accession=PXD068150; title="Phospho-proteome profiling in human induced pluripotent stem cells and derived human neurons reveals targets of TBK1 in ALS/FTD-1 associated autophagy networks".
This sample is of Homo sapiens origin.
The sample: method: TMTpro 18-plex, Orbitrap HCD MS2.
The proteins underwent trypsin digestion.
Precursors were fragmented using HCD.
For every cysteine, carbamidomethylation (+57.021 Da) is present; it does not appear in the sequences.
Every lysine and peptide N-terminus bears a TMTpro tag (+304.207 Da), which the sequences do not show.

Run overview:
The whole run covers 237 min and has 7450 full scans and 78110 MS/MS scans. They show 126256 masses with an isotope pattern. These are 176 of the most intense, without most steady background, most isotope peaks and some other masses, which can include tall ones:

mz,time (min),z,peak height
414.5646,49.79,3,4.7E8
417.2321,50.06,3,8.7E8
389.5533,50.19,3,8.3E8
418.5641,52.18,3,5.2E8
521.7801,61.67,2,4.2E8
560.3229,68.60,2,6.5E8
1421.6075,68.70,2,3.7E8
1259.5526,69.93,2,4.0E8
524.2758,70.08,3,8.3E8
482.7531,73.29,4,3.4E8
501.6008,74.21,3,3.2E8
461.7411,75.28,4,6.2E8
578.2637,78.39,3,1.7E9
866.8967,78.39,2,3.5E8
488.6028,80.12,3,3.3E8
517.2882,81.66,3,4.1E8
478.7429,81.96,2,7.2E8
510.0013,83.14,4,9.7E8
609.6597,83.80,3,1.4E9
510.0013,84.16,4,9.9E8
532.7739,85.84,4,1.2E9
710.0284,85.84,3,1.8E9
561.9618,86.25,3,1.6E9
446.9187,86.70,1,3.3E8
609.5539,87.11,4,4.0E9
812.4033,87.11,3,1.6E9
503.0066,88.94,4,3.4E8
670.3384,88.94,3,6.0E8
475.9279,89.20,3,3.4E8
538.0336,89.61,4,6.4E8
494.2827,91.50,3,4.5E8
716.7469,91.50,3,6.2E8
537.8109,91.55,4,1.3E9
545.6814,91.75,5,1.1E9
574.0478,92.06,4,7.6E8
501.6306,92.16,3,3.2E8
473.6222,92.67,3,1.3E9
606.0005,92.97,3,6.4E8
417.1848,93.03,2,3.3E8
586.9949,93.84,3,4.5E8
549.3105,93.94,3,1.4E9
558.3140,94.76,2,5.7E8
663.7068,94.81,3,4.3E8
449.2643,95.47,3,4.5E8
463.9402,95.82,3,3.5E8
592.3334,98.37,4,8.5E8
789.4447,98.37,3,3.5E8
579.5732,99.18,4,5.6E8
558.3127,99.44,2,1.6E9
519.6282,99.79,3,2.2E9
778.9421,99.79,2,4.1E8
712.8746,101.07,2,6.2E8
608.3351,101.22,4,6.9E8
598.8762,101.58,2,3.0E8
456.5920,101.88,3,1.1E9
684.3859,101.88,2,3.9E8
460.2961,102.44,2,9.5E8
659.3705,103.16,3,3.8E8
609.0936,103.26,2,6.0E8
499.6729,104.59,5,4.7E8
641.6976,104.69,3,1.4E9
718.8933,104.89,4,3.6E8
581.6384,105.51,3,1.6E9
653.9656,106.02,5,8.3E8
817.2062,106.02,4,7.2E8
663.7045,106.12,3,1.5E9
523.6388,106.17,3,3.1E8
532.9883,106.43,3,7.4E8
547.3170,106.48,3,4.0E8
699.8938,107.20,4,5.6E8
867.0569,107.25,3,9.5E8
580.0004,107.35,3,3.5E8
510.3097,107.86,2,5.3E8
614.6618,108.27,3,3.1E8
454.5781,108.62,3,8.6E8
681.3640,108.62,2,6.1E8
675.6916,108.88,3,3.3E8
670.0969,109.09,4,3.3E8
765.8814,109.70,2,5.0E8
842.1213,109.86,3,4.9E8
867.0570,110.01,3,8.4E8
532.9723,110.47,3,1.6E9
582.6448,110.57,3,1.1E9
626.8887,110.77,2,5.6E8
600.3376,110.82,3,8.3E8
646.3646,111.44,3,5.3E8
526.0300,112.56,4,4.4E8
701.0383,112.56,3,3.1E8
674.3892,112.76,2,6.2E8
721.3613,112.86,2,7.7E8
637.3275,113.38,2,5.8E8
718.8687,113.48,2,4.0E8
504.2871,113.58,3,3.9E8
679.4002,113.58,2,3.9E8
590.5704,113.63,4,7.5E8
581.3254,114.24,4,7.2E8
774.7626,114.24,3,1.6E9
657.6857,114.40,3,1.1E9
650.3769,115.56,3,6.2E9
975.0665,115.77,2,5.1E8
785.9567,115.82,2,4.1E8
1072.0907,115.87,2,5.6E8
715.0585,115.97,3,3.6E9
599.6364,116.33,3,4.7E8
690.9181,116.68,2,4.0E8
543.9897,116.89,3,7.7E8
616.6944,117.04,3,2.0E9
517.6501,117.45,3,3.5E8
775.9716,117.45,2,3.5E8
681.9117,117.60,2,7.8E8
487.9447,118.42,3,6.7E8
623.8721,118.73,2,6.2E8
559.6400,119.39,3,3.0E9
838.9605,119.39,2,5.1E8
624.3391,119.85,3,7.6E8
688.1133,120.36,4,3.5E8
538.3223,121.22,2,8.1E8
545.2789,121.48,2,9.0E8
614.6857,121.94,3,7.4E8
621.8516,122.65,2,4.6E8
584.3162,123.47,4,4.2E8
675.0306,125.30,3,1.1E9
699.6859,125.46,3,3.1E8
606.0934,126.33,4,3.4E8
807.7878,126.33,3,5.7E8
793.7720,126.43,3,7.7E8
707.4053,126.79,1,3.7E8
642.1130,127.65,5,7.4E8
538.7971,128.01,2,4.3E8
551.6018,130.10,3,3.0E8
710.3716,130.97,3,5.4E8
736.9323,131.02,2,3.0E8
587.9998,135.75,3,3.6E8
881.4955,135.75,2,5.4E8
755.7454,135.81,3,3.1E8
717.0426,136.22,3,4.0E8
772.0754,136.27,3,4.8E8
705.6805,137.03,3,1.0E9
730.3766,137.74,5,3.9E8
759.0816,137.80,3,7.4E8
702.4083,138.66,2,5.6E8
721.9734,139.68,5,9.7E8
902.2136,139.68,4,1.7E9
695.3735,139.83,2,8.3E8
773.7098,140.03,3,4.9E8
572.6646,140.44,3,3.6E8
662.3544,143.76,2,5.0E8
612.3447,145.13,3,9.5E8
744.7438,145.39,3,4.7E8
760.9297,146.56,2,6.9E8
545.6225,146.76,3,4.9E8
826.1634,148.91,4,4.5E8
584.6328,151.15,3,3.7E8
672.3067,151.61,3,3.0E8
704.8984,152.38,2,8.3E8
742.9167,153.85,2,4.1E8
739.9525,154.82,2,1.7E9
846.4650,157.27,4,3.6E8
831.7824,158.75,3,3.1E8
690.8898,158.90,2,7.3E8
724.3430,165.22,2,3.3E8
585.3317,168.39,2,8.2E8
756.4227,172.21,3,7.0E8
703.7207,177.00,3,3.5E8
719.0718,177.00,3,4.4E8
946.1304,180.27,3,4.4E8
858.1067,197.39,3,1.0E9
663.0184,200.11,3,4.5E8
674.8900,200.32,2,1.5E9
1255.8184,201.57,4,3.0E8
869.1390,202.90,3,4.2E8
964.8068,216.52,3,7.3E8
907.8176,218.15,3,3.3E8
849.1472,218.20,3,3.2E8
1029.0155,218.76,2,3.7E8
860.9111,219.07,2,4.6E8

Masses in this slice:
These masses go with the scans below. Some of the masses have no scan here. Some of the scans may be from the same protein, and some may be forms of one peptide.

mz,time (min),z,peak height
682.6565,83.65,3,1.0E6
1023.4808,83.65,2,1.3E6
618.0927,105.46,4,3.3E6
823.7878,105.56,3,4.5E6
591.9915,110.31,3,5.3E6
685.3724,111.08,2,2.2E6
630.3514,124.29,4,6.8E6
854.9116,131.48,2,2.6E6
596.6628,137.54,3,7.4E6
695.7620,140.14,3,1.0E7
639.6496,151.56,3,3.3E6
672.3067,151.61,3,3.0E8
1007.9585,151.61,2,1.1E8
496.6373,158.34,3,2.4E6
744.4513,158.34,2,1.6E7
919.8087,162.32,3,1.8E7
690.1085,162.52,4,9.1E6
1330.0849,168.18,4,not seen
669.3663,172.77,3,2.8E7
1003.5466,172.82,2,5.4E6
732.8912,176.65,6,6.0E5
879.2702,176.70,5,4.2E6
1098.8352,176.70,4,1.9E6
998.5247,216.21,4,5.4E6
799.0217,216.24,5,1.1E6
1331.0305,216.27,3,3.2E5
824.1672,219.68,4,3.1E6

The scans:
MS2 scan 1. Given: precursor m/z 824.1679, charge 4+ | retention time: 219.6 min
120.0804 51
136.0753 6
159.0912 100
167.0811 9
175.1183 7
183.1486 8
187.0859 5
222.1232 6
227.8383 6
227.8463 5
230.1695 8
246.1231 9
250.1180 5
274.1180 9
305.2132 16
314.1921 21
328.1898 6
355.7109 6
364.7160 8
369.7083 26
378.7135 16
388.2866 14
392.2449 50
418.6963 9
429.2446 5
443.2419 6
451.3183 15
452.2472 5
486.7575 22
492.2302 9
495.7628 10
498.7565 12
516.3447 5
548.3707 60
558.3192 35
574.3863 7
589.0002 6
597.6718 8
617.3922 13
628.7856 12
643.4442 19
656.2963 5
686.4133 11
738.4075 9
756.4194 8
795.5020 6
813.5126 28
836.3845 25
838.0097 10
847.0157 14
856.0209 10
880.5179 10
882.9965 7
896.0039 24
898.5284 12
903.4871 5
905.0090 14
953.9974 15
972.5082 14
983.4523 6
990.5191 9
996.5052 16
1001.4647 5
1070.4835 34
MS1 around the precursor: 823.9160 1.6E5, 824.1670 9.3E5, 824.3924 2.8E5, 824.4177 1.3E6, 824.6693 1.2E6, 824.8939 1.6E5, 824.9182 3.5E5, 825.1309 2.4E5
Sequence: SPS(+79.97)PTFSWLPLKTS(+79.97)PPSS(+79.97)PK, probability 0.90 / SPS(+79.97)PTFSWLPLKT(+79.97)SPPSS(+79.97)PK, probability 0.05
These differ only in where the modification sits.
Protein: Choline-phosphate cytidylyltransferase B (PCYT1B, Q9Y5K3)
Ion assignments (top candidate): 120.0804 -> Imm-F, 159.0912 -> Imm-W, 246.1231 -> internal SW-CO, 274.1180 -> internal SW, 305.2132 -> whole tag, 392.2449 -> b1, 451.3183 -> y1, 498.7565 -> y6^2, 548.3707 -> y2, 558.3192 -> b3-H3PO4, 617.3922 -> y3-H3PO4, 643.4442 -> internal PLK, 656.2963 -> b3, 756.4194 -> b5-H3PO4, 836.3845 -> b5-H2O, 898.5284 -> y6-H3PO4, 903.4871 -> b6-H3PO4, 905.0090 -> y11-H3PO4^2, 953.9974 -> y11^2, 983.4523 -> b6-H2O, 990.5191 -> b7-H3PO4, 996.5052 -> y6, 1001.4647 -> b6, 1070.4835 -> b7-H2O

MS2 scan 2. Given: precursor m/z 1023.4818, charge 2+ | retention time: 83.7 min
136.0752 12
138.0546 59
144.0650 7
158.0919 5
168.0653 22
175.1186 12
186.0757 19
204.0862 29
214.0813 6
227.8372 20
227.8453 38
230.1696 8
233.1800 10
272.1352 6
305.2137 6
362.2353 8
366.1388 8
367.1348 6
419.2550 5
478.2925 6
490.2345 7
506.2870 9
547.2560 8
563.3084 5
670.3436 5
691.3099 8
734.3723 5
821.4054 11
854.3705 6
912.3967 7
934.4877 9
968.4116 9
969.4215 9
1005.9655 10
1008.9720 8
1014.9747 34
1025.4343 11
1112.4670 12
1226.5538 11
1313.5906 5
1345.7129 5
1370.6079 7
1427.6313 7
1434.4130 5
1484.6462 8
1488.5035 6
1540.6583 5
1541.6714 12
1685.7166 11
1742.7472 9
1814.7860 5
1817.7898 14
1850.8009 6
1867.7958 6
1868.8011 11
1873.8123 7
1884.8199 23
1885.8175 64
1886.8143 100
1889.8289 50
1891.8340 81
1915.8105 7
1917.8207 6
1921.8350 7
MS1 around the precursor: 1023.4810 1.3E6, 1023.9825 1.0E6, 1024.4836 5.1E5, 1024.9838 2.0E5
Sequence: GGSGGGGSISGGGYGSGGGSGGR, probability 0.99
Protein: Keratin, type II cytoskeletal 2 epidermal (KRT2, P35908) (or a close relative), a common contaminant
Ion assignments: 136.0752 -> Imm-Y, 158.0919 -> y1-NH3, 175.1186 -> y1, 272.1352 -> y3-NH3, 305.2137 -> whole tag, 362.2353 -> b1, 419.2550 -> b2, 478.2925 -> a3, 490.2345 -> y6, 506.2870 -> b3, 547.2560 -> y7, 563.3084 -> b4, 691.3099 -> y9, 734.3723 -> b7, 821.4054 -> b8, 854.3705 -> y10, 934.4877 -> b9, 968.4116 -> y12, 969.4215 -> y12 iso1, 1025.4343 -> y13, 1112.4670 -> y14, 1540.6583 -> y20

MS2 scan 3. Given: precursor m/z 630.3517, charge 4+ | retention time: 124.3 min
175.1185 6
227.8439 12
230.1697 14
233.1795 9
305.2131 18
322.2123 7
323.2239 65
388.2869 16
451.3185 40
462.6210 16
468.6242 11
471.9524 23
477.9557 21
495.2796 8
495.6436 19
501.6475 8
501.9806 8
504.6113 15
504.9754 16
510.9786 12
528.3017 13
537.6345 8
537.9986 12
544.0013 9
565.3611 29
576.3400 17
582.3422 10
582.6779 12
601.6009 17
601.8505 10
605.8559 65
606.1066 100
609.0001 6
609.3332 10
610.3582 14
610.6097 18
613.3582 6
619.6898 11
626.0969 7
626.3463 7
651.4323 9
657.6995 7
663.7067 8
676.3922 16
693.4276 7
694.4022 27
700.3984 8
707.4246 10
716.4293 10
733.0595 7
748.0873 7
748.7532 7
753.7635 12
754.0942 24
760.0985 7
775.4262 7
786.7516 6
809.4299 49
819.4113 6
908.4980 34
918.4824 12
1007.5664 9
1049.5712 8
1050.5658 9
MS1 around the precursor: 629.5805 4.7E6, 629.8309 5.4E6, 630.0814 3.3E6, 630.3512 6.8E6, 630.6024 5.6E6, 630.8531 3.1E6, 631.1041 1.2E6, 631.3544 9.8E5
Sequence: unidentified

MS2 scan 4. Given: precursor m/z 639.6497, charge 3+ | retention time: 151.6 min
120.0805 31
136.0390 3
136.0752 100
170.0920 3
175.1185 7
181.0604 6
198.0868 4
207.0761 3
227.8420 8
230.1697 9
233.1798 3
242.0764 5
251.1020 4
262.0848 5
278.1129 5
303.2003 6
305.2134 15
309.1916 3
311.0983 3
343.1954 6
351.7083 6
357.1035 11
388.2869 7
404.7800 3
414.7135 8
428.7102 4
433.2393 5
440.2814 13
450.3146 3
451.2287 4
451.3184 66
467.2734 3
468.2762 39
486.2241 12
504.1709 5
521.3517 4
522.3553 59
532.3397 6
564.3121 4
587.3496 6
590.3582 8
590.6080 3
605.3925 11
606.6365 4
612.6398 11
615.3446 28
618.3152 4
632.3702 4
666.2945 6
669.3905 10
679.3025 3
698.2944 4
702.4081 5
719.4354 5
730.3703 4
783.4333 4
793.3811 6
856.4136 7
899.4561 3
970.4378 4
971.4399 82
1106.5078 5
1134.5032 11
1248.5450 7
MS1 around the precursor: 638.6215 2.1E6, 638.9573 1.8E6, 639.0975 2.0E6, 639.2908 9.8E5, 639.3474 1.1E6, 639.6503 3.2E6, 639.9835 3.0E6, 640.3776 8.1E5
Sequence: YFDS(-18.01)GDYNM(+15.99)AK, probability 0.85
Protein: Alpha-endosulfine (ENSA, O43768) (or a close relative)
Ion assignments: 120.0805 -> Imm-F, 136.0752 -> Imm-Y, 242.0764 -> internal DS(-18.01)G, 262.0848 -> internal NM(+15.99), 278.1129 -> internal YN, 305.2134 -> whole tag, 357.1035 -> internal DS(-18.01)GD, 440.2814 -> a1, 451.3184 -> y1, 468.2762 -> b1, 522.3553 -> y2, 587.3496 -> a2, 605.3925 -> y3-CH4SO, 615.3446 -> b2, 618.3152 -> prec-CH4SO^3, 669.3905 -> y3, 719.4354 -> y4-CH4SO, 730.3703 -> b3, 783.4333 -> y4, 856.4136 -> b5, 971.4399 -> b6, 1106.5078 -> a7, 1134.5032 -> b7, 1248.5450 -> b8

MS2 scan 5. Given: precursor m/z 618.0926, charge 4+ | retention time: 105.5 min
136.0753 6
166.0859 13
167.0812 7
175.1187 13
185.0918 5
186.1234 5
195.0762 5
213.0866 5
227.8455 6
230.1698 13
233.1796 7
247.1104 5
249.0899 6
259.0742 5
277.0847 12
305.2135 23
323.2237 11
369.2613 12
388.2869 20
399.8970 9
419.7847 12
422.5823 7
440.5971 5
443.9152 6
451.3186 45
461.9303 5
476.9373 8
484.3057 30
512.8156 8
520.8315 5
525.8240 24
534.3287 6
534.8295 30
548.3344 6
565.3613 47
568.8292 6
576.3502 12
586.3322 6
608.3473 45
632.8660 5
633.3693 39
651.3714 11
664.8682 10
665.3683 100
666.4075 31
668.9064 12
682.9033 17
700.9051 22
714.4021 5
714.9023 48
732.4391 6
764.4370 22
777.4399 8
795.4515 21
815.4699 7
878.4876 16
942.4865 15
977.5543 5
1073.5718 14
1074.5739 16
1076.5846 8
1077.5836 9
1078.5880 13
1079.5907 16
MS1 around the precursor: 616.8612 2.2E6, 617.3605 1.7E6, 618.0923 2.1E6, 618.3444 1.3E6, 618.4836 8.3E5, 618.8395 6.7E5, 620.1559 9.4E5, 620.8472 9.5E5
Sequence: KTETM(+15.99)NVVM(+15.99)ETNK, probability 0.99
Protein: Nucleoprotein TPR (TPR, P12270)
Ion assignments: 247.1104 -> internal VM(+15.99), 249.0899 -> internal TM(+15.99), 259.0742 -> internal M(+15.99)E-H2O, 277.0847 -> internal M(+15.99)E, 305.2135 -> whole tag, 369.2613 -> b1^2, 419.7847 -> b2^2, 451.3186 -> y1, 484.3057 -> b3^2, 525.8240 -> b4-H2O^2, 534.8295 -> b4^2, 548.3344 -> y2-NH3, 565.3613 -> y2, 608.3473 -> b5^2, 665.3683 -> b6^2, 666.4075 -> y3, 714.9023 -> b7^2, 764.4370 -> b8^2, 777.4399 -> y4-H2O, 795.4515 -> y4, 878.4876 -> y5-CH4SO, 942.4865 -> y5, 977.5543 -> y6-CH4SO

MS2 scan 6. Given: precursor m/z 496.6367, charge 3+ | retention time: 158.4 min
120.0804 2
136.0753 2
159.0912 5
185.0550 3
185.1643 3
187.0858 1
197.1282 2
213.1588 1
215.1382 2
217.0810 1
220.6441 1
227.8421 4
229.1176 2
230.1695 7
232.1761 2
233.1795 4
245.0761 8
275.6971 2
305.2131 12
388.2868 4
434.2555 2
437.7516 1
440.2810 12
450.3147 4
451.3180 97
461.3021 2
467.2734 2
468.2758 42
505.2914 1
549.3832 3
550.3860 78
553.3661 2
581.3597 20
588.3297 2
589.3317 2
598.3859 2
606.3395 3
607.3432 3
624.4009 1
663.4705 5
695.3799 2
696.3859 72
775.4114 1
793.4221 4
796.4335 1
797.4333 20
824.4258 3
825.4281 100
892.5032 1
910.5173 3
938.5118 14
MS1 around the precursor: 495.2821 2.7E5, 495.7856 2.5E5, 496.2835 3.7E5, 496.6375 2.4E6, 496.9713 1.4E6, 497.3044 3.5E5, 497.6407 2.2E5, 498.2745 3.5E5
Sequence: YLDEIVK, probability 0.98
Protein: Nucleoprotein TPR (TPR, P12270)
Ion assignments: 136.0753 -> Imm-Y, 185.1643 -> internal IV-CO, 213.1588 -> internal IV, 217.0810 -> internal DE-CO, 229.1176 -> internal LD, 245.0761 -> internal DE, 275.6971 -> y2^2, 305.2131 -> whole tag, 440.2810 -> a1, 451.3180 -> y1, 468.2758 -> b1, 550.3860 -> y2, 553.3661 -> a2, 581.3597 -> b2, 663.4705 -> y3, 696.3859 -> b3, 797.4333 -> a4, 825.4281 -> b4, 910.5173 -> a5, 938.5118 -> b5

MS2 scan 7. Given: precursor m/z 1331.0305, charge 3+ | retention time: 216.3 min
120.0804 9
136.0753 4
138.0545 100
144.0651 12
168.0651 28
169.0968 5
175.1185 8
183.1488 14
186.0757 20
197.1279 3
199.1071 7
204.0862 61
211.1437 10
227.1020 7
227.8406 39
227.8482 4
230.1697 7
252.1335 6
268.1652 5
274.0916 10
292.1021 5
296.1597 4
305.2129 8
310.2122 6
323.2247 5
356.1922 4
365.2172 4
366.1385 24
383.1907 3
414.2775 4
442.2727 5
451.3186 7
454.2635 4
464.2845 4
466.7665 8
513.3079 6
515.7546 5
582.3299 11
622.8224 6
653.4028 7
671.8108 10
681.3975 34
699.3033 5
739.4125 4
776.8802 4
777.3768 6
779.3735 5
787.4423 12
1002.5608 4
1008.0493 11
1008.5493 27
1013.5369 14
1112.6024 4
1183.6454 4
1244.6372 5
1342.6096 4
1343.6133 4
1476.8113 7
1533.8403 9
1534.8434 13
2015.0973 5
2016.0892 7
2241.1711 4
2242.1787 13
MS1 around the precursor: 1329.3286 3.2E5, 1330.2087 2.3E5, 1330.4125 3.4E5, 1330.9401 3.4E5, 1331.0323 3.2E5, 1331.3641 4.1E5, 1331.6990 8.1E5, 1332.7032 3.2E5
Sequence: HAS(+79.97)VPATFM(+15.99)PIVVPEPPTSVGPPVAVPEPIGFPTR, probability 0.90
Protein: Rho guanine nucleotide exchange factor 17 (ARHGEF17, Q96PE2)
Ion assignments: 120.0804 -> Imm-F, 175.1185 -> y1, 252.1335 -> y4-NH3^2, 268.1652 -> internal VPA, 296.1597 -> internal PPT, 305.2129 -> whole tag, 310.2122 -> internal PIV, 356.1922 -> y3-NH3, 365.2172 -> internal PPVA, 383.1907 -> internal PPTS, 414.2775 -> a1, 442.2727 -> b1, 464.2845 -> internal PPVAV, 513.3079 -> b2, 515.7546 -> b7-H2O^2, 582.3299 -> b3-H3PO4, 622.8224 -> b9-H3PO4^2, 671.8108 -> b9^2, 681.3975 -> b4-H3PO4, 776.8802 -> b11^2, 777.3768 -> b11^2 iso1, 779.3735 -> b4, 787.4423 -> y7, 1008.0493 -> y20^2, 1013.5369 -> y9, 1112.6024 -> y10, 1183.6454 -> y11, 1244.6372 -> b9-H3PO4, 1342.6096 -> b9, 1343.6133 -> b9 iso1, 1476.8113 -> y14, 1533.8403 -> y15, 1534.8434 -> y15 iso1, 2015.0973 -> y20, 2016.0892 -> y20 iso1, 2241.1711 -> y22

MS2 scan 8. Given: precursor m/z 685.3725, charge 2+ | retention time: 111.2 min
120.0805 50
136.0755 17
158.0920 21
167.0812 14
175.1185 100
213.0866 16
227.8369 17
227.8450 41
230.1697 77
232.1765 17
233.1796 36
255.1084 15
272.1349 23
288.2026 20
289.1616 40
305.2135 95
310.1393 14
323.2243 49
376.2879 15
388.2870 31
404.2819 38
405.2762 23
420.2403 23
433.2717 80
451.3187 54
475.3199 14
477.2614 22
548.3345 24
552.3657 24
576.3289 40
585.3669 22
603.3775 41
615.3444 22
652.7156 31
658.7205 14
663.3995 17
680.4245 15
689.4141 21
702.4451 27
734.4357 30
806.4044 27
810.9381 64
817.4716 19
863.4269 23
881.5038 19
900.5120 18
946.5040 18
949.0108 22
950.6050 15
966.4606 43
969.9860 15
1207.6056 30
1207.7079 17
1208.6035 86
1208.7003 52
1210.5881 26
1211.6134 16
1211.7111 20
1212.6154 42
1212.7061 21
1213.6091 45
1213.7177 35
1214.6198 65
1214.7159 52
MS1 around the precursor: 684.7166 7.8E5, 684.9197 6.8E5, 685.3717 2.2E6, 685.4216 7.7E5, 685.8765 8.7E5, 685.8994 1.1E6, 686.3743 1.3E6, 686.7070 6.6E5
Sequence: VASTAFAENR, probability 0.99
Protein: Ubiquitin carboxyl-terminal hydrolase 1 (USP1, O94782)
Ion assignments: 120.0805 -> Imm-F, 158.0920 -> y1-NH3, 175.1185 -> y1, 272.1349 -> y2-NH3, 289.1616 -> y2, 305.2135 -> whole tag, 376.2879 -> a1, 404.2819 -> b1, 475.3199 -> b2, 663.3995 -> b4, 734.4357 -> b5, 881.5038 -> b6, 966.4606 -> y9

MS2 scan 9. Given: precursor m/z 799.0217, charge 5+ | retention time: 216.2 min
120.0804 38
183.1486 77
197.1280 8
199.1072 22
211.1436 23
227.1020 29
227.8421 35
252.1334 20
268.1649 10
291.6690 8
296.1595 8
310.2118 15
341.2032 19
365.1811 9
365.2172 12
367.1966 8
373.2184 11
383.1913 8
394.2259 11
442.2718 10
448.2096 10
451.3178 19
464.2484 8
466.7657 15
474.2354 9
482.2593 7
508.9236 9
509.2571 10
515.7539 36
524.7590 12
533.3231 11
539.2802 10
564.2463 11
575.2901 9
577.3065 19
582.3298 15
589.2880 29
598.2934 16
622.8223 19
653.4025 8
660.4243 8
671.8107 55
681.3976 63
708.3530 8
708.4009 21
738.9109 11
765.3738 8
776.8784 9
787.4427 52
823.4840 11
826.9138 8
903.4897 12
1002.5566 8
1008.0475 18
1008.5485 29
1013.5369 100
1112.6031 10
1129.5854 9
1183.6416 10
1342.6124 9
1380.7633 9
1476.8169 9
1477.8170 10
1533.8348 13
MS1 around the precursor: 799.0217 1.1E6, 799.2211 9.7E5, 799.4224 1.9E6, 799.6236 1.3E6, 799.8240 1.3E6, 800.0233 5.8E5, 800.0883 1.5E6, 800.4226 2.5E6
The same neutral mass as scan 7, in a different charge state and at about the same time. The peaks in common include that scan's b11^2, y7, y9, y10, y11, y14, y15 and y20^2.
Sequence: HAS(+79.97)VPATFM(+15.99)PIVVPEPPTSVGPPVAVPEPIGFPTR, probability 0.99
Protein: Rho guanine nucleotide exchange factor 17 (ARHGEF17, Q96PE2)
Ion assignments: 120.0804 -> Imm-F, 183.1486 -> internal PI-CO, 197.1280 -> internal VP, 199.1072 -> internal PT, 211.1436 -> internal PI, 227.1020 -> internal PE, 252.1334 -> y4-NH3^2, 268.1649 -> internal VPA, 291.6690 -> b3-H3PO4^2, 296.1595 -> internal PPT, 310.2118 -> internal PIV, 341.2032 -> b4-H3PO4^2, 365.2172 -> internal PPVA, 373.2184 -> y3, 383.1913 -> internal PPTS, 394.2259 -> y7^2, 442.2718 -> b1, 474.2354 -> b6^2, 482.2593 -> internal PPTSV, 515.7539 -> b7-H2O^2, 524.7590 -> b7^2, 539.2802 -> internal PPTSVG, 564.2463 -> internal PATFM(+15.99), 577.3065 -> y5, 582.3298 -> b3-H3PO4, 589.2880 -> b8-H2O^2, 598.2934 -> b8^2, 622.8223 -> b9-H3PO4^2, 671.8107 -> b9^2, 681.3976 -> b4-H3PO4, 738.9109 -> y14^2, 776.8784 -> b11^2, 787.4427 -> y7, 1008.0475 -> y20^2, 1008.5485 -> y20^2 iso1, 1013.5369 -> y9, 1112.6031 -> y10, 1183.6416 -> y11, 1342.6124 -> b9, 1476.8169 -> y14, 1477.8170 -> y14 iso1, 1533.8348 -> y15

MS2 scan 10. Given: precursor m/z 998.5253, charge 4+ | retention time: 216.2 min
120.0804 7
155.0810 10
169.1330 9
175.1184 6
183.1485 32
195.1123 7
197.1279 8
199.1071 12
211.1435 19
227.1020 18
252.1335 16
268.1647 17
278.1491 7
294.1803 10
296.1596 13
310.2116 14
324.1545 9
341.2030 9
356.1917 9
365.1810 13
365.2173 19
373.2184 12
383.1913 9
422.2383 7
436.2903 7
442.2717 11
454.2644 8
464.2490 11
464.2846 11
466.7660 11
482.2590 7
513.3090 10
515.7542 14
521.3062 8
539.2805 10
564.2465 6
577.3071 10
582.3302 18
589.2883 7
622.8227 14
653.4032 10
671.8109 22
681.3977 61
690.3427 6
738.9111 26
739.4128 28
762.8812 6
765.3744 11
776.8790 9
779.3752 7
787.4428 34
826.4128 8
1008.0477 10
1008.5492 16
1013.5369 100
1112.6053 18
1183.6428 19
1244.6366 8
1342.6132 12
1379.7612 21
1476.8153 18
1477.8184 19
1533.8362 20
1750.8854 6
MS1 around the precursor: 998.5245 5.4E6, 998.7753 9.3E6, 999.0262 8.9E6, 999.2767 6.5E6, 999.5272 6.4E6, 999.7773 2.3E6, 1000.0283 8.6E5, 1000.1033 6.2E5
The same neutral mass as scan 9, at another charge and at about the same time. The peaks in common include scan 9's y7, y9, y10, y11, y14, y14^2, y15 and y20^2.
Sequence: HAS(+79.97)VPATFM(+15.99)PIVVPEPPTSVGPPVAVPEPIGFPTR, probability 0.99
Protein: Rho guanine nucleotide exchange factor 17 (ARHGEF17, Q96PE2)
Ion assignments: 120.0804 -> Imm-F, 155.0810 -> internal GP, 169.1330 -> internal VP-CO, 175.1184 -> y1, 183.1485 -> internal PI-CO, 195.1123 -> internal PP, 197.1279 -> internal VP, 199.1071 -> internal PT, 211.1435 -> internal PI, 227.1020 -> internal PE, 252.1335 -> y4-NH3^2, 268.1647 -> internal VPA, 278.1491 -> internal PPT-H2O, 294.1803 -> internal PPV, 296.1596 -> internal PPT, 310.2116 -> internal PIV, 324.1545 -> internal PEP, 341.2030 -> b4-H3PO4^2, 356.1917 -> y3-NH3, 365.2173 -> internal PPVA, 373.2184 -> y3, 383.1913 -> internal PPTS, 442.2717 -> b1, 464.2846 -> internal PPVAV, 482.2590 -> internal PPTSV, 513.3090 -> b2, 515.7542 -> b7-H2O^2, 539.2805 -> internal PPTSVG, 564.2465 -> internal PATFM(+15.99), 577.3071 -> y5, 582.3302 -> b3-H3PO4, 589.2883 -> b8-H2O^2, 622.8227 -> b9-H3PO4^2, 671.8109 -> b9^2, 681.3977 -> b4-H3PO4, 738.9111 -> y14^2, 739.4128 -> y14^2 iso1, 776.8790 -> b11^2, 779.3752 -> b4, 787.4428 -> y7, 826.4128 -> b12^2, 1008.0477 -> y20^2, 1008.5492 -> y20^2 iso1, 1013.5369 -> y9, 1112.6053 -> y10, 1183.6428 -> y11, 1244.6366 -> b9-H3PO4, 1342.6132 -> b9, 1379.7612 -> y13, 1476.8153 -> y14, 1477.8184 -> y14 iso1, 1533.8362 -> y15, 1750.8854 -> b13

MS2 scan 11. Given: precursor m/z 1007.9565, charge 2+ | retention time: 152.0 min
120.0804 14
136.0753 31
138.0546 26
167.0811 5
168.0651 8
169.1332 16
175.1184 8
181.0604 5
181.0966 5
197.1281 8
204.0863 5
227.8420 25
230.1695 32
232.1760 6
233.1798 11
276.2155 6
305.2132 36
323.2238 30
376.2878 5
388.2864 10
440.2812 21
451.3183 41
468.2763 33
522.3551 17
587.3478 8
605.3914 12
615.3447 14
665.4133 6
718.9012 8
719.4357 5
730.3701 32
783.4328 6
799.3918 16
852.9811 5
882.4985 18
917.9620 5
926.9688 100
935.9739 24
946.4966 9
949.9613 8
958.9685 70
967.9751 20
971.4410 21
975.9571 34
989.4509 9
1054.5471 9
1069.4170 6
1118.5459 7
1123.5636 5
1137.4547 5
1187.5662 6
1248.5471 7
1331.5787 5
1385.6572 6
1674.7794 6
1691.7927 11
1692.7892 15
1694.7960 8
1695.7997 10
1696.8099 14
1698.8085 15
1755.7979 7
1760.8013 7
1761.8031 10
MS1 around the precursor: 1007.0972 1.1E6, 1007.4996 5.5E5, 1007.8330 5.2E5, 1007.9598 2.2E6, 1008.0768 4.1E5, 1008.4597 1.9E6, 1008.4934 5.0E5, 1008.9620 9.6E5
Compared with scan 4, this peptide measures about 97.97 Da heavier. The peaks in common include that scan's b1, b2, b3, y1, y2 and y4. Moved by the same mass: scan 4's b6 to 1069.4170.
Sequence: YFDS(+79.97)GDYNM(+15.99)AK, probability 0.99
Protein: Alpha-endosulfine (ENSA, O43768) (or a close relative)
Ion assignments: 120.0804 -> Imm-F, 136.0753 -> Imm-Y, 305.2132 -> whole tag, 440.2812 -> a1, 451.3183 -> y1, 468.2763 -> b1, 522.3551 -> y2, 587.3478 -> a2, 605.3914 -> y3-CH4SO, 615.3447 -> b2, 719.4357 -> y4-CH4SO, 730.3701 -> b3, 783.4328 -> y4, 799.3918 -> b4-H3PO4, 882.4985 -> y5-CH4SO, 946.4966 -> y5, 958.9685 -> prec-H3PO4^2, 971.4410 -> b6-H3PO4, 975.9571 -> prec-CH4SO^2, 1054.5471 -> y7-CH4SO, 1069.4170 -> b6, 1118.5459 -> y7, 1187.5662 -> y8-H3PO4, 1248.5471 -> b8-H3PO4

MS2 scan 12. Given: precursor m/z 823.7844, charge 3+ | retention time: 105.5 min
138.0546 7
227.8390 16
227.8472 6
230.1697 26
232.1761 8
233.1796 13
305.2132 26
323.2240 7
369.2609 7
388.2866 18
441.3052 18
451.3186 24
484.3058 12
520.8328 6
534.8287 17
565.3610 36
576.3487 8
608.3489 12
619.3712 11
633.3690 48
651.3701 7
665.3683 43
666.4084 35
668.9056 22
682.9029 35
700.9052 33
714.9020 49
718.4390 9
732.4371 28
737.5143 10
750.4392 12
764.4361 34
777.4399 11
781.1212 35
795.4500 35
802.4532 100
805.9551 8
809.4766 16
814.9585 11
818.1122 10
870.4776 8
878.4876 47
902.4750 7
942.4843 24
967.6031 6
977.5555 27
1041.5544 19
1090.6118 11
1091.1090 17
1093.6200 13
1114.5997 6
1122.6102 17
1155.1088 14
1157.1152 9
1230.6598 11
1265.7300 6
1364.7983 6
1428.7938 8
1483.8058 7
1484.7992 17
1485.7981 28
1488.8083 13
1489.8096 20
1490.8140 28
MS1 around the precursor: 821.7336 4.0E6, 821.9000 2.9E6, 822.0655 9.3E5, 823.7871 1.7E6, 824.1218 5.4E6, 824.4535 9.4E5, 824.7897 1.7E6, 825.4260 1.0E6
Same neutral mass as scan 5, at another charge and at about the same time. The peaks in common include scan 5's b6^2, b7^2, b8^2, y1, y2, y3, y4 and y5.
Sequence: KTETM(+15.99)NVVM(+15.99)ETNK, probability 0.99
Protein: Nucleoprotein TPR (TPR, P12270)
Ion assignments: 305.2132 -> whole tag, 369.2609 -> b1^2, 451.3186 -> y1, 484.3058 -> b3^2, 534.8287 -> b4^2, 565.3610 -> y2, 608.3489 -> b5^2, 665.3683 -> b6^2, 666.4084 -> y3, 714.9020 -> b7^2, 737.5143 -> b1, 764.4361 -> b8^2, 777.4399 -> y4-H2O, 795.4500 -> y4, 802.4532 -> prec-CH4SO^3, 818.1122 -> prec-NH3^3, 878.4876 -> y5-CH4SO, 902.4750 -> b10^2, 942.4843 -> y5, 967.6031 -> b3, 977.5555 -> y6-CH4SO, 1041.5544 -> y6, 1122.6102 -> y7-H2O, 1265.7300 -> b6-CH4SO, 1364.7983 -> b7-CH4SO, 1428.7938 -> b7

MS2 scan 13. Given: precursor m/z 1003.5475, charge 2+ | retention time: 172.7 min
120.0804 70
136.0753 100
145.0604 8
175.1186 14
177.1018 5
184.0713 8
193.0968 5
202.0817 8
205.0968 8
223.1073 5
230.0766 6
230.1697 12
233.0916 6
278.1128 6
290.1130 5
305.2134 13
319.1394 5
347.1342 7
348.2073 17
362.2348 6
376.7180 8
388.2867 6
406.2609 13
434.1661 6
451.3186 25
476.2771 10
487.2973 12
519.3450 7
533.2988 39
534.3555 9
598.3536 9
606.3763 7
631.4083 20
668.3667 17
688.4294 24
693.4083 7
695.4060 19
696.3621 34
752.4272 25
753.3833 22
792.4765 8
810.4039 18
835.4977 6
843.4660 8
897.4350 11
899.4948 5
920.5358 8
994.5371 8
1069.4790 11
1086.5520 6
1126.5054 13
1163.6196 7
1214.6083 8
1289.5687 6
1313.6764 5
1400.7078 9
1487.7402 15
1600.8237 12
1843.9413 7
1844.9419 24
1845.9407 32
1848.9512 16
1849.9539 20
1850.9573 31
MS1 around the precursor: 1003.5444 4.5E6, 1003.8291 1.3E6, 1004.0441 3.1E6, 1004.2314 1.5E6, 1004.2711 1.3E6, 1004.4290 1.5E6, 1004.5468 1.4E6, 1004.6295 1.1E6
Sequence: TLSSVQNEVQEALQR, probability 0.99
Protein: Nucleoprotein TPR (TPR, P12270)
Ion assignments: 175.1186 -> y1, 305.2134 -> whole tag, 406.2609 -> b1, 487.2973 -> y4, 519.3450 -> b2, 606.3763 -> b3, 693.4083 -> b4, 792.4765 -> b5, 843.4660 -> y7, 920.5358 -> b6, 994.5371 -> prec-H2O^2, 1086.5520 -> y9, 1163.6196 -> b8, 1214.6083 -> y10, 1313.6764 -> y11, 1400.7078 -> y12, 1487.7402 -> y13, 1600.8237 -> y14

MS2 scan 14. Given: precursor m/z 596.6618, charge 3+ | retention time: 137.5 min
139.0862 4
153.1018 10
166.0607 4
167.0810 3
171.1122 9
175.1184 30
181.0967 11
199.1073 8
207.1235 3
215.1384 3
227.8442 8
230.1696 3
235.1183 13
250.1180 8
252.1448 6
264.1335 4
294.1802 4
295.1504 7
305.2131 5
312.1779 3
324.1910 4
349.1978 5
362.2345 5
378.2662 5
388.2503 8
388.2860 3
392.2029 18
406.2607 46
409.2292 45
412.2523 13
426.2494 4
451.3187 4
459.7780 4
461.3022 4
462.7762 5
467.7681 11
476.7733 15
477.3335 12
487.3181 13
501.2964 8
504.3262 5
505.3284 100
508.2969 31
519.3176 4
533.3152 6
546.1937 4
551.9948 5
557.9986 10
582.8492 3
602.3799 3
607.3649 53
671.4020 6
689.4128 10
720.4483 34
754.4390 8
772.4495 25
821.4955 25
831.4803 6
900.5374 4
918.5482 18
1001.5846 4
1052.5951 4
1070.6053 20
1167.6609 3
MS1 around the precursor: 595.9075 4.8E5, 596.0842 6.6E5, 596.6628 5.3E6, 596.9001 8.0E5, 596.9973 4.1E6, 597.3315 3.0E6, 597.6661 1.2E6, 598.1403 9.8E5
Sequence: TVPST(+79.97)PTLVVPHR, probability 0.99
Protein: Nucleoprotein TPR (TPR, P12270)
Ion assignments: 171.1122 -> internal PT-CO, 175.1184 -> y1, 181.0967 -> internal PT-H2O, 199.1073 -> internal PT, 207.1235 -> internal PH-CO, 215.1384 -> internal TL, 235.1183 -> internal PH, 295.1504 -> y2-NH3, 305.2131 -> whole tag, 312.1779 -> y2, 378.2662 -> a1, 392.2029 -> y3-NH3, 406.2607 -> b1, 409.2292 -> y3, 459.7780 -> y8^2, 477.3335 -> a2, 487.3181 -> b2-H2O, 501.2964 -> y9-H3PO4^2, 505.3284 -> b2, 508.2969 -> y4, 602.3799 -> b3, 607.3649 -> y5, 671.4020 -> b4-H2O, 689.4128 -> b4, 720.4483 -> y6, 772.4495 -> b5-H3PO4, 821.4955 -> y7, 900.5374 -> y8-H2O, 918.5482 -> y8, 1001.5846 -> y9-H3PO4

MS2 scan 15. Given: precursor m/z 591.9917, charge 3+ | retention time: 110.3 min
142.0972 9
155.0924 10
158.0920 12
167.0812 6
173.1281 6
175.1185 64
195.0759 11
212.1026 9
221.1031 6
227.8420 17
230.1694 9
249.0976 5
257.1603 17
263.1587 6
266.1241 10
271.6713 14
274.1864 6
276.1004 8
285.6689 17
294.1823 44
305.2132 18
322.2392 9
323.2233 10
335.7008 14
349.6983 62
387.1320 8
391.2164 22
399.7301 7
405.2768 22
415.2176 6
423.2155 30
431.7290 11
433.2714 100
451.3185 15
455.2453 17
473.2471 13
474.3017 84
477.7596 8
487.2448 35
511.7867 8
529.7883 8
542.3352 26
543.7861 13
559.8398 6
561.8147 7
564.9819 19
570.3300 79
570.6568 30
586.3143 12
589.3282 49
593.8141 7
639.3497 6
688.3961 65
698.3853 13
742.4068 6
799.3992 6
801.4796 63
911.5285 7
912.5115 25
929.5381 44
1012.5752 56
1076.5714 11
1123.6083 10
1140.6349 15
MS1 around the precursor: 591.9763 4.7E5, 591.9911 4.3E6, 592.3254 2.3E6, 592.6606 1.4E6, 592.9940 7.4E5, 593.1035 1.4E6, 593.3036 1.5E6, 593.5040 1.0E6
Sequence: QHQM(+15.99)QLVDSIVR, probability 0.99
Protein: Nucleoprotein TPR (TPR, P12270)
Ion assignments: 158.0920 -> y1-NH3, 175.1185 -> y1, 257.1603 -> y2-NH3, 266.1241 -> internal HQ, 274.1864 -> y2, 276.1004 -> internal QM(+15.99), 285.6689 -> b2^2, 305.2132 -> whole tag, 349.6983 -> b3^2, 405.2768 -> a1, 415.2176 -> internal LVDS, 423.2155 -> b4^2, 433.2714 -> b1, 474.3017 -> y4, 487.2448 -> b5^2, 529.7883 -> y9-H2O^2, 542.3352 -> a2, 543.7861 -> b6^2, 570.3300 -> b2, 570.6568 -> prec-CH4SO^3, 586.3143 -> prec-NH3^3, 589.3282 -> y5, 593.8141 -> y10-H2O^2, 688.3961 -> y6, 698.3853 -> b3, 801.4796 -> y7, 911.5285 -> y8-H2O, 912.5115 -> y8-NH3, 929.5381 -> y8, 1012.5752 -> y9-CH4SO, 1076.5714 -> y9, 1140.6349 -> y10-CH4SO

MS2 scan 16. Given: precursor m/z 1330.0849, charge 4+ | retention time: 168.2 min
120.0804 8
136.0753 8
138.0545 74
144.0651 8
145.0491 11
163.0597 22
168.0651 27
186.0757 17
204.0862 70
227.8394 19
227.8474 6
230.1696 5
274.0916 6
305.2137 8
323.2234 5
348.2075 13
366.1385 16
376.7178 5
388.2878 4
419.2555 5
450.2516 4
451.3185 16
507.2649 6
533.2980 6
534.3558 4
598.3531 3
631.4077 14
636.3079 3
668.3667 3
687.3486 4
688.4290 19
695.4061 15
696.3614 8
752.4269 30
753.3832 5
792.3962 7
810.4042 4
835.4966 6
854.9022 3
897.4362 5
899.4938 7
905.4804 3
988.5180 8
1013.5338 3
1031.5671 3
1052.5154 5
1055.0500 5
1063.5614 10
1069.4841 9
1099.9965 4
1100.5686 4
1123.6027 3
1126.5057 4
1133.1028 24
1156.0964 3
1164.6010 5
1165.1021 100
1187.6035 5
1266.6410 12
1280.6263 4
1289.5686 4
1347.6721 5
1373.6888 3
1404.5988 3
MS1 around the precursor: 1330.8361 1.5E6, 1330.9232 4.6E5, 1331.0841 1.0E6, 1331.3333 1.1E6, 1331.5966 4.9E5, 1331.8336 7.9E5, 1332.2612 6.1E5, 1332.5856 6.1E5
Sequence: unidentified

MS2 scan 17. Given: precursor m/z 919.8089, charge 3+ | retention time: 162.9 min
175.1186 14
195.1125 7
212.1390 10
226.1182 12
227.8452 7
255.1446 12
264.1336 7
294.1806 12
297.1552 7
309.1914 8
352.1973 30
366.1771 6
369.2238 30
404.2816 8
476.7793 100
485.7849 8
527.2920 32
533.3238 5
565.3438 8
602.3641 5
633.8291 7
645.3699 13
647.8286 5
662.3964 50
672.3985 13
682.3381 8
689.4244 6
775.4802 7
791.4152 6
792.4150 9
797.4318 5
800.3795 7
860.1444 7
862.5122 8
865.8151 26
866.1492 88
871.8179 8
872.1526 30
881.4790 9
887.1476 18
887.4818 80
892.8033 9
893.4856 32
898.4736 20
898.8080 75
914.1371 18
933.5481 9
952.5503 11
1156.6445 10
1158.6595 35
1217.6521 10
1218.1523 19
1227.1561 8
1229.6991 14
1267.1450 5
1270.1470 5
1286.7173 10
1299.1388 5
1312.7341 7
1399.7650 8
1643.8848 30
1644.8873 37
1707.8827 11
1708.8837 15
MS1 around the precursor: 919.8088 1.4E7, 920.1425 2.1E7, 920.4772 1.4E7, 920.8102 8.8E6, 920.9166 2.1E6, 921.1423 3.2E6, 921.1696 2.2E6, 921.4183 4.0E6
Sequence: VERPPS(+79.97)PFSM(+15.99)APQASLPPVPPR, probability 0.99
Protein: E3 ubiquitin-protein ligase CBL (CBL, P22681)
Ion assignments: 175.1186 -> y1, 255.1446 -> y2-NH3, 294.1806 -> internal PPV, 297.1552 -> internal APQ, 352.1973 -> y3-NH3, 369.2238 -> y3, 404.2816 -> b1, 476.7793 -> b6-H3PO4^2, 533.3238 -> b2, 565.3438 -> y5, 645.3699 -> y6-NH3, 647.8286 -> b8^2, 662.3964 -> y6, 672.3985 -> b3-NH3, 682.3381 -> b9-H2O^2, 689.4244 -> b3, 775.4802 -> y7, 800.3795 -> b11^2, 862.5122 -> y8, 887.1476 -> prec-H3PO4^3, 898.4736 -> prec-CH4SO^3, 914.1371 -> prec-NH3^3, 933.5481 -> y9, 952.5503 -> b6-H3PO4, 1158.6595 -> y11, 1229.6991 -> y12, 1312.7341 -> y13-CH4SO, 1399.7650 -> y14-CH4SO, 1643.8848 -> y16-CH4SO, 1644.8873 -> y16-CH4SO iso1, 1707.8827 -> y16, 1708.8837 -> y16 iso1

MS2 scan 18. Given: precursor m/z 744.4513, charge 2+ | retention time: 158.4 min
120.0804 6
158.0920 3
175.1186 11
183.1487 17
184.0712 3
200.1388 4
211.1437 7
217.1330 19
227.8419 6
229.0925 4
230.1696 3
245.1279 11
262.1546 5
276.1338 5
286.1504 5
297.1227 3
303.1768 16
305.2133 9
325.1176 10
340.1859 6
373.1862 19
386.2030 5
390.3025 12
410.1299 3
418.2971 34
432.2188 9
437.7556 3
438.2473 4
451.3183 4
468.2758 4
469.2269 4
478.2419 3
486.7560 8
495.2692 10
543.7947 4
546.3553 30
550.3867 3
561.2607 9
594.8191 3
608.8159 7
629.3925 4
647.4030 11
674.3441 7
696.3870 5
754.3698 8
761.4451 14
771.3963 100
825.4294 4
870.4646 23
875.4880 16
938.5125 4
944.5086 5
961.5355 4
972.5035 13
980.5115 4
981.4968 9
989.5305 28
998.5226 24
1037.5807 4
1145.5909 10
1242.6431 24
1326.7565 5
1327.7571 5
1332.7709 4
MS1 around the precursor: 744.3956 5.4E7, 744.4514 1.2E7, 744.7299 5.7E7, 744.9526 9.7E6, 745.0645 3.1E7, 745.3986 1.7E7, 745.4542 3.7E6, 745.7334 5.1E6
Same neutral mass as scan 6, in a different charge state and at about the same time. Shared peaks include scan 6's b1, b3, b4, b5, y1 and y2.
Sequence: YLDEIVK, probability 0.90
Protein: Nucleoprotein TPR (TPR, P12270)
Ion assignments: 305.2133 -> whole tag, 451.3183 -> y1, 468.2758 -> b1, 550.3867 -> y2, 696.3870 -> b3, 825.4294 -> b4, 938.5125 -> b5, 1037.5807 -> b6

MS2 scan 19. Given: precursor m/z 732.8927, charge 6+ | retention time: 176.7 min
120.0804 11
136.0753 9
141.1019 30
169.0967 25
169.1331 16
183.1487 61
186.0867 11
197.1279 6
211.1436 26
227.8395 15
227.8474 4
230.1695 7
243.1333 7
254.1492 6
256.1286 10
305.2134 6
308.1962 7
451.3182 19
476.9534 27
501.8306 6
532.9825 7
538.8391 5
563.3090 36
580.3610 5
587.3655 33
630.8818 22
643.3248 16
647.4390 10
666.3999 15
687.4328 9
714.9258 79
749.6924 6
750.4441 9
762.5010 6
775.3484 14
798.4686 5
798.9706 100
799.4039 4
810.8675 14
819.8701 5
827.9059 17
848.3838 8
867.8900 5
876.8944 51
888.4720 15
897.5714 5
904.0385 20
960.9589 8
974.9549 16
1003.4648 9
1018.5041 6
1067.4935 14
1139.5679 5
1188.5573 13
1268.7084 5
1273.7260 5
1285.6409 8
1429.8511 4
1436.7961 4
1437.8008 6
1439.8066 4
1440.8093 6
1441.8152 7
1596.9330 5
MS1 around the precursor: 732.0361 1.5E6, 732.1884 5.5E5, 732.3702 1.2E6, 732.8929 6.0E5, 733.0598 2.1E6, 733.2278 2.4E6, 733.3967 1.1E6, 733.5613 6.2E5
Sequence: GSNPLDGRDS(+79.97)PSAGGPVGQLEPIPIPAPASPGTRPTLK, probability 0.98
Protein: Rho guanine nucleotide exchange factor 17 (ARHGEF17, Q96PE2)
Ion assignments: 141.1019 -> internal PA-CO, 169.0967 -> internal PA, 169.1331 -> internal PV-CO, 183.1487 -> internal PL-CO, 186.0867 -> internal GQ, 197.1279 -> internal PV, 211.1436 -> internal PL, 243.1333 -> internal LE, 254.1492 -> internal GPV, 256.1286 -> internal PSA, 305.2134 -> whole tag, 308.1962 -> internal PIP, 451.3182 -> y1, 476.9534 -> y11^3, 532.9825 -> y13^3, 538.8391 -> y7^2, 563.3090 -> b3, 587.3655 -> y8^2, 630.8818 -> y9^2, 647.4390 -> y3-H2O, 666.3999 -> y10^2, 714.9258 -> y11^2, 750.4441 -> y12^2, 762.5010 -> y4, 775.3484 -> b12-H2O^2, 798.9706 -> y13^2, 810.8675 -> b13-H2O^2, 819.8701 -> b13^2, 827.9059 -> b15-H3PO4^2, 848.3838 -> b14^2, 867.8900 -> b15-H2O^2, 876.8944 -> b15^2, 888.4720 -> b6, 904.0385 -> y15^2, 974.9549 -> b17^2, 1003.4648 -> b18^2, 1018.5041 -> b19-H3PO4^2, 1067.4935 -> b19^2, 1139.5679 -> b21-H3PO4^2, 1188.5573 -> b21^2, 1285.6409 -> b10-H3PO4, 1596.9330 -> y13

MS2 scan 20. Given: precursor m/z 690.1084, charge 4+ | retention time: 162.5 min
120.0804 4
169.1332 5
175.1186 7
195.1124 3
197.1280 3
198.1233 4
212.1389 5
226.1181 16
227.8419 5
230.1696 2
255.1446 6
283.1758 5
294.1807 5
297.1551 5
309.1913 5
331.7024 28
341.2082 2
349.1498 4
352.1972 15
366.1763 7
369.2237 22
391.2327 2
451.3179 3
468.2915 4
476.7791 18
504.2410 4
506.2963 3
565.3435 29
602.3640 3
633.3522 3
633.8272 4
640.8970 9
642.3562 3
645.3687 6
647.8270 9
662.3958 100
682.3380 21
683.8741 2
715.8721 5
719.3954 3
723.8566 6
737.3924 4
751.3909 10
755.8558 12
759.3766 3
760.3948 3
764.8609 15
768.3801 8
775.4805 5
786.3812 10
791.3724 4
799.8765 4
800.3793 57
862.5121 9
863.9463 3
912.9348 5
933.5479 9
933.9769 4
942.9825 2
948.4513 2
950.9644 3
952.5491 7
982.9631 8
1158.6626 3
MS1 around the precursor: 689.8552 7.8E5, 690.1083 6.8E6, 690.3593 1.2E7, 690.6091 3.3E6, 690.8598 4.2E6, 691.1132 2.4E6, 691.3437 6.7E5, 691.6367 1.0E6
The same neutral mass as scan 17, in a different charge state and at about the same time. Shared peaks include scan 17's y1, y3, y5, y6, y7, y8, y9 and y11.
Sequence: VERPPS(+79.97)PFSM(+15.99)APQASLPPVPPR, probability 0.99
Protein: E3 ubiquitin-protein ligase CBL (CBL, P22681)
Ion assignments: 120.0804 -> Imm-F, 169.1332 -> internal PV-CO, 175.1186 -> y1, 195.1124 -> internal PP, 197.1280 -> internal PV, 198.1233 -> internal PQ-CO, 226.1181 -> internal PQ, 255.1446 -> y2-NH3, 283.1758 -> y5^2, 294.1807 -> internal PPV, 297.1551 -> internal APQ, 331.7024 -> y6^2, 352.1972 -> y3-NH3, 369.2237 -> y3, 391.2327 -> internal PPVP, 468.2915 -> y4, 476.7791 -> b6-H3PO4^2, 565.3435 -> y5, 642.3562 -> b9-H3PO4^2, 645.3687 -> y6-NH3, 647.8270 -> b8^2, 662.3958 -> y6, 682.3380 -> b9-H2O^2, 715.8721 -> b10-H3PO4^2, 751.3909 -> b11-H3PO4^2, 755.8558 -> b10-H2O^2, 764.8609 -> b10^2, 775.4805 -> y7, 791.3724 -> b11-H2O^2, 800.3793 -> b11^2, 862.5121 -> y8, 863.9463 -> b13-H3PO4^2, 912.9348 -> b13^2, 933.5479 -> y9, 942.9825 -> b15-H3PO4^2, 948.4513 -> b14^2, 952.5491 -> b6-H3PO4, 982.9631 -> b15-H2O^2, 1158.6626 -> y11

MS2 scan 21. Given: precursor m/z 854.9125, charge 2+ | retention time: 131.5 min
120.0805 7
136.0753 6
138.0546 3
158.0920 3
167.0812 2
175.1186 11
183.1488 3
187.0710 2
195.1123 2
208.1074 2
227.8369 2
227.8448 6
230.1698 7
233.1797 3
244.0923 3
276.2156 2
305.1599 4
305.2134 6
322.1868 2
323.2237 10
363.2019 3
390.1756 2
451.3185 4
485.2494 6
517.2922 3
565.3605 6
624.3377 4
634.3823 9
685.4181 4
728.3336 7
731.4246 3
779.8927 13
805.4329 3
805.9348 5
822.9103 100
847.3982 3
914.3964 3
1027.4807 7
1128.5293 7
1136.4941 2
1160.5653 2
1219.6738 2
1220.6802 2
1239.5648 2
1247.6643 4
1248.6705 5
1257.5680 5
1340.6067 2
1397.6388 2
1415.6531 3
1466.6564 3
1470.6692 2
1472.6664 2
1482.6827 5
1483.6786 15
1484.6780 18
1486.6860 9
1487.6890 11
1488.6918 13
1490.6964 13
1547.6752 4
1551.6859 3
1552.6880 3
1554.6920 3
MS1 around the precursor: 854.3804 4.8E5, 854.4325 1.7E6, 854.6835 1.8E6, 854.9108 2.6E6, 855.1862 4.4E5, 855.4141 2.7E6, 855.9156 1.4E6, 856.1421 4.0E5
Sequence: M(+15.99)ETLGENEYFR, probability 0.99
Protein: E3 ubiquitin-protein ligase CBL (CBL, P22681)
Ion assignments: 120.0805 -> Imm-F, 136.0753 -> Imm-Y, 158.0920 -> y1-NH3, 175.1186 -> y1, 305.1599 -> y2-NH3, 305.2134 -> whole tag, 322.1868 -> y2, 485.2494 -> y3, 517.2922 -> b2-CH4SO, 728.3336 -> y5, 731.4246 -> b4-CH4SO, 822.9103 -> prec-CH4SO^2, 914.3964 -> y7, 1027.4807 -> y8, 1128.5293 -> y9, 1160.5653 -> b8-CH4SO, 1239.5648 -> y10-H2O, 1257.5680 -> y10

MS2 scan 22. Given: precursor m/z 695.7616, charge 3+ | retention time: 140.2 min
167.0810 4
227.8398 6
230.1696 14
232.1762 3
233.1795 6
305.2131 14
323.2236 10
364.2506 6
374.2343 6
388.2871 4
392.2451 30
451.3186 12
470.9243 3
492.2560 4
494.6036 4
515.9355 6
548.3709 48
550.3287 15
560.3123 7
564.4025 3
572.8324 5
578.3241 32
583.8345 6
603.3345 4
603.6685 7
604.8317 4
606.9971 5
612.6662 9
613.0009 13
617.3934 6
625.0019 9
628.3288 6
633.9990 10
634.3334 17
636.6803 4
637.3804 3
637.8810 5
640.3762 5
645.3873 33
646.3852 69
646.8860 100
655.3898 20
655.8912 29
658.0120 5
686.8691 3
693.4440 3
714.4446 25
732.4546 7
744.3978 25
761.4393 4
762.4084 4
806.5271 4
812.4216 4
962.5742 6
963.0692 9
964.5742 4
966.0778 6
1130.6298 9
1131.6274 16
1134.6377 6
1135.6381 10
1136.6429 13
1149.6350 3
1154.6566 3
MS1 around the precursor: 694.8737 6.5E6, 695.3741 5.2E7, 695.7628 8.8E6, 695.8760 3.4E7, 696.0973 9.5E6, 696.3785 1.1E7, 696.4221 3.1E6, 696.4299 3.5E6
Sequence: EKGNEILELK, probability 0.70
Protein: Nucleoprotein TPR (TPR, P12270), if the peptide is right
Ion assignments: 305.2131 -> whole tag, 451.3186 -> y1, 564.4025 -> y2, 583.8345 -> b5^2, 640.3762 -> b6^2, 693.4440 -> y3, 761.4393 -> b8^2, 806.5271 -> y4, 1149.6350 -> b5-NH3

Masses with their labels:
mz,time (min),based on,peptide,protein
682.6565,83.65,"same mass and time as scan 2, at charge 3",GGSGGGGSISGGGYGSGGGSGGR,"KRT2 (or a close relative), a contaminant"
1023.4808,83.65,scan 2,GGSGGGGSISGGGYGSGGGSGGR,"KRT2 (or a close relative), a contaminant"
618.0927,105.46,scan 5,KTETM(+15.99)NVVM(+15.99)ETNK,TPR
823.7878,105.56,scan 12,KTETM(+15.99)NVVM(+15.99)ETNK,TPR
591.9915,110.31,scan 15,QHQM(+15.99)QLVDSIVR,TPR
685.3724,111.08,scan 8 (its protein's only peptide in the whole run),VASTAFAENR,USP1 (rests on one peptide)
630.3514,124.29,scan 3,no label,-
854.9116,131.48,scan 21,M(+15.99)ETLGENEYFR,CBL
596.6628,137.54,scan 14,TVPST(+79.97)PTLVVPHR,TPR
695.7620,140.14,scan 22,EKGNEILELK (uncertain),"TPR, if the peptide is right"
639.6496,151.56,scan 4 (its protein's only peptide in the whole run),YFDS(-18.01)GDYNM(+15.99)AK,ENSA (or a close relative) (rests on one peptide)
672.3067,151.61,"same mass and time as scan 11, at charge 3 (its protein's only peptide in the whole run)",YFDS(+79.97)GDYNM(+15.99)AK,ENSA (or a close relative) (rests on one peptide)
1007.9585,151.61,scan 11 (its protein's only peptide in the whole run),YFDS(+79.97)GDYNM(+15.99)AK,ENSA (or a close relative) (rests on one peptide)
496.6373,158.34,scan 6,YLDEIVK,TPR
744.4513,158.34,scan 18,YLDEIVK,TPR
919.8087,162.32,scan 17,VERPPS(+79.97)PFSM(+15.99)APQASLPPVPPR,CBL
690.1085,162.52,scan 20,VERPPS(+79.97)PFSM(+15.99)APQASLPPVPPR,CBL
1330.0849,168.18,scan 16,no label,-
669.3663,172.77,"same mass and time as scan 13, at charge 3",TLSSVQNEVQEALQR,TPR
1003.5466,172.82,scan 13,TLSSVQNEVQEALQR,TPR
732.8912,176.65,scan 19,GSNPLDGRDS(+79.97)PSAGGPVGQLEPIPIPAPASPGTRPTLK,ARHGEF17
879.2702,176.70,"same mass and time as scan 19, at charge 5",GSNPLDGRDS(+79.97)PSAGGPVGQLEPIPIPAPASPGTRPTLK,ARHGEF17
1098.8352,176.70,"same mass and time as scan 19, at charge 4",GSNPLDGRDS(+79.97)PSAGGPVGQLEPIPIPAPASPGTRPTLK,ARHGEF17
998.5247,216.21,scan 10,HAS(+79.97)VPATFM(+15.99)PIVVPEPPTSVGPPVAVPEPIGFPTR,ARHGEF17
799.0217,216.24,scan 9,HAS(+79.97)VPATFM(+15.99)PIVVPEPPTSVGPPVAVPEPIGFPTR,ARHGEF17
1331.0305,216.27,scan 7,HAS(+79.97)VPATFM(+15.99)PIVVPEPPTSVGPPVAVPEPIGFPTR,ARHGEF17
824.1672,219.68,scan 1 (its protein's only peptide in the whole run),SPS(+79.97)PTFSWLPLKTS(+79.97)PPSS(+79.97)PK (site uncertain),PCYT1B (rests on one peptide)

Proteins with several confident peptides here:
- Scans 5, 6, 12, 13, 14, 15 and 18: 5 peptides of Nucleoprotein TPR (TPR, P12270). These scans cover residues 422-428, 598-609, 1039-1053, 1265-1277 and 2133-2145 of its 2363 residues. Scan 22 may belong here too.
- Scans 7, 9, 10 and 19: 2 peptides of Rho guanine nucleotide exchange factor 17 (ARHGEF17, Q96PE2). These scans cover residues 498-535 and 959-993 of its 2063 residues.
- Scans 17, 20 and 21: 2 peptides of E3 ubiquitin-protein ligase CBL (CBL, P22681). These scans cover residues 106-116 and 478-499 of its 906 residues.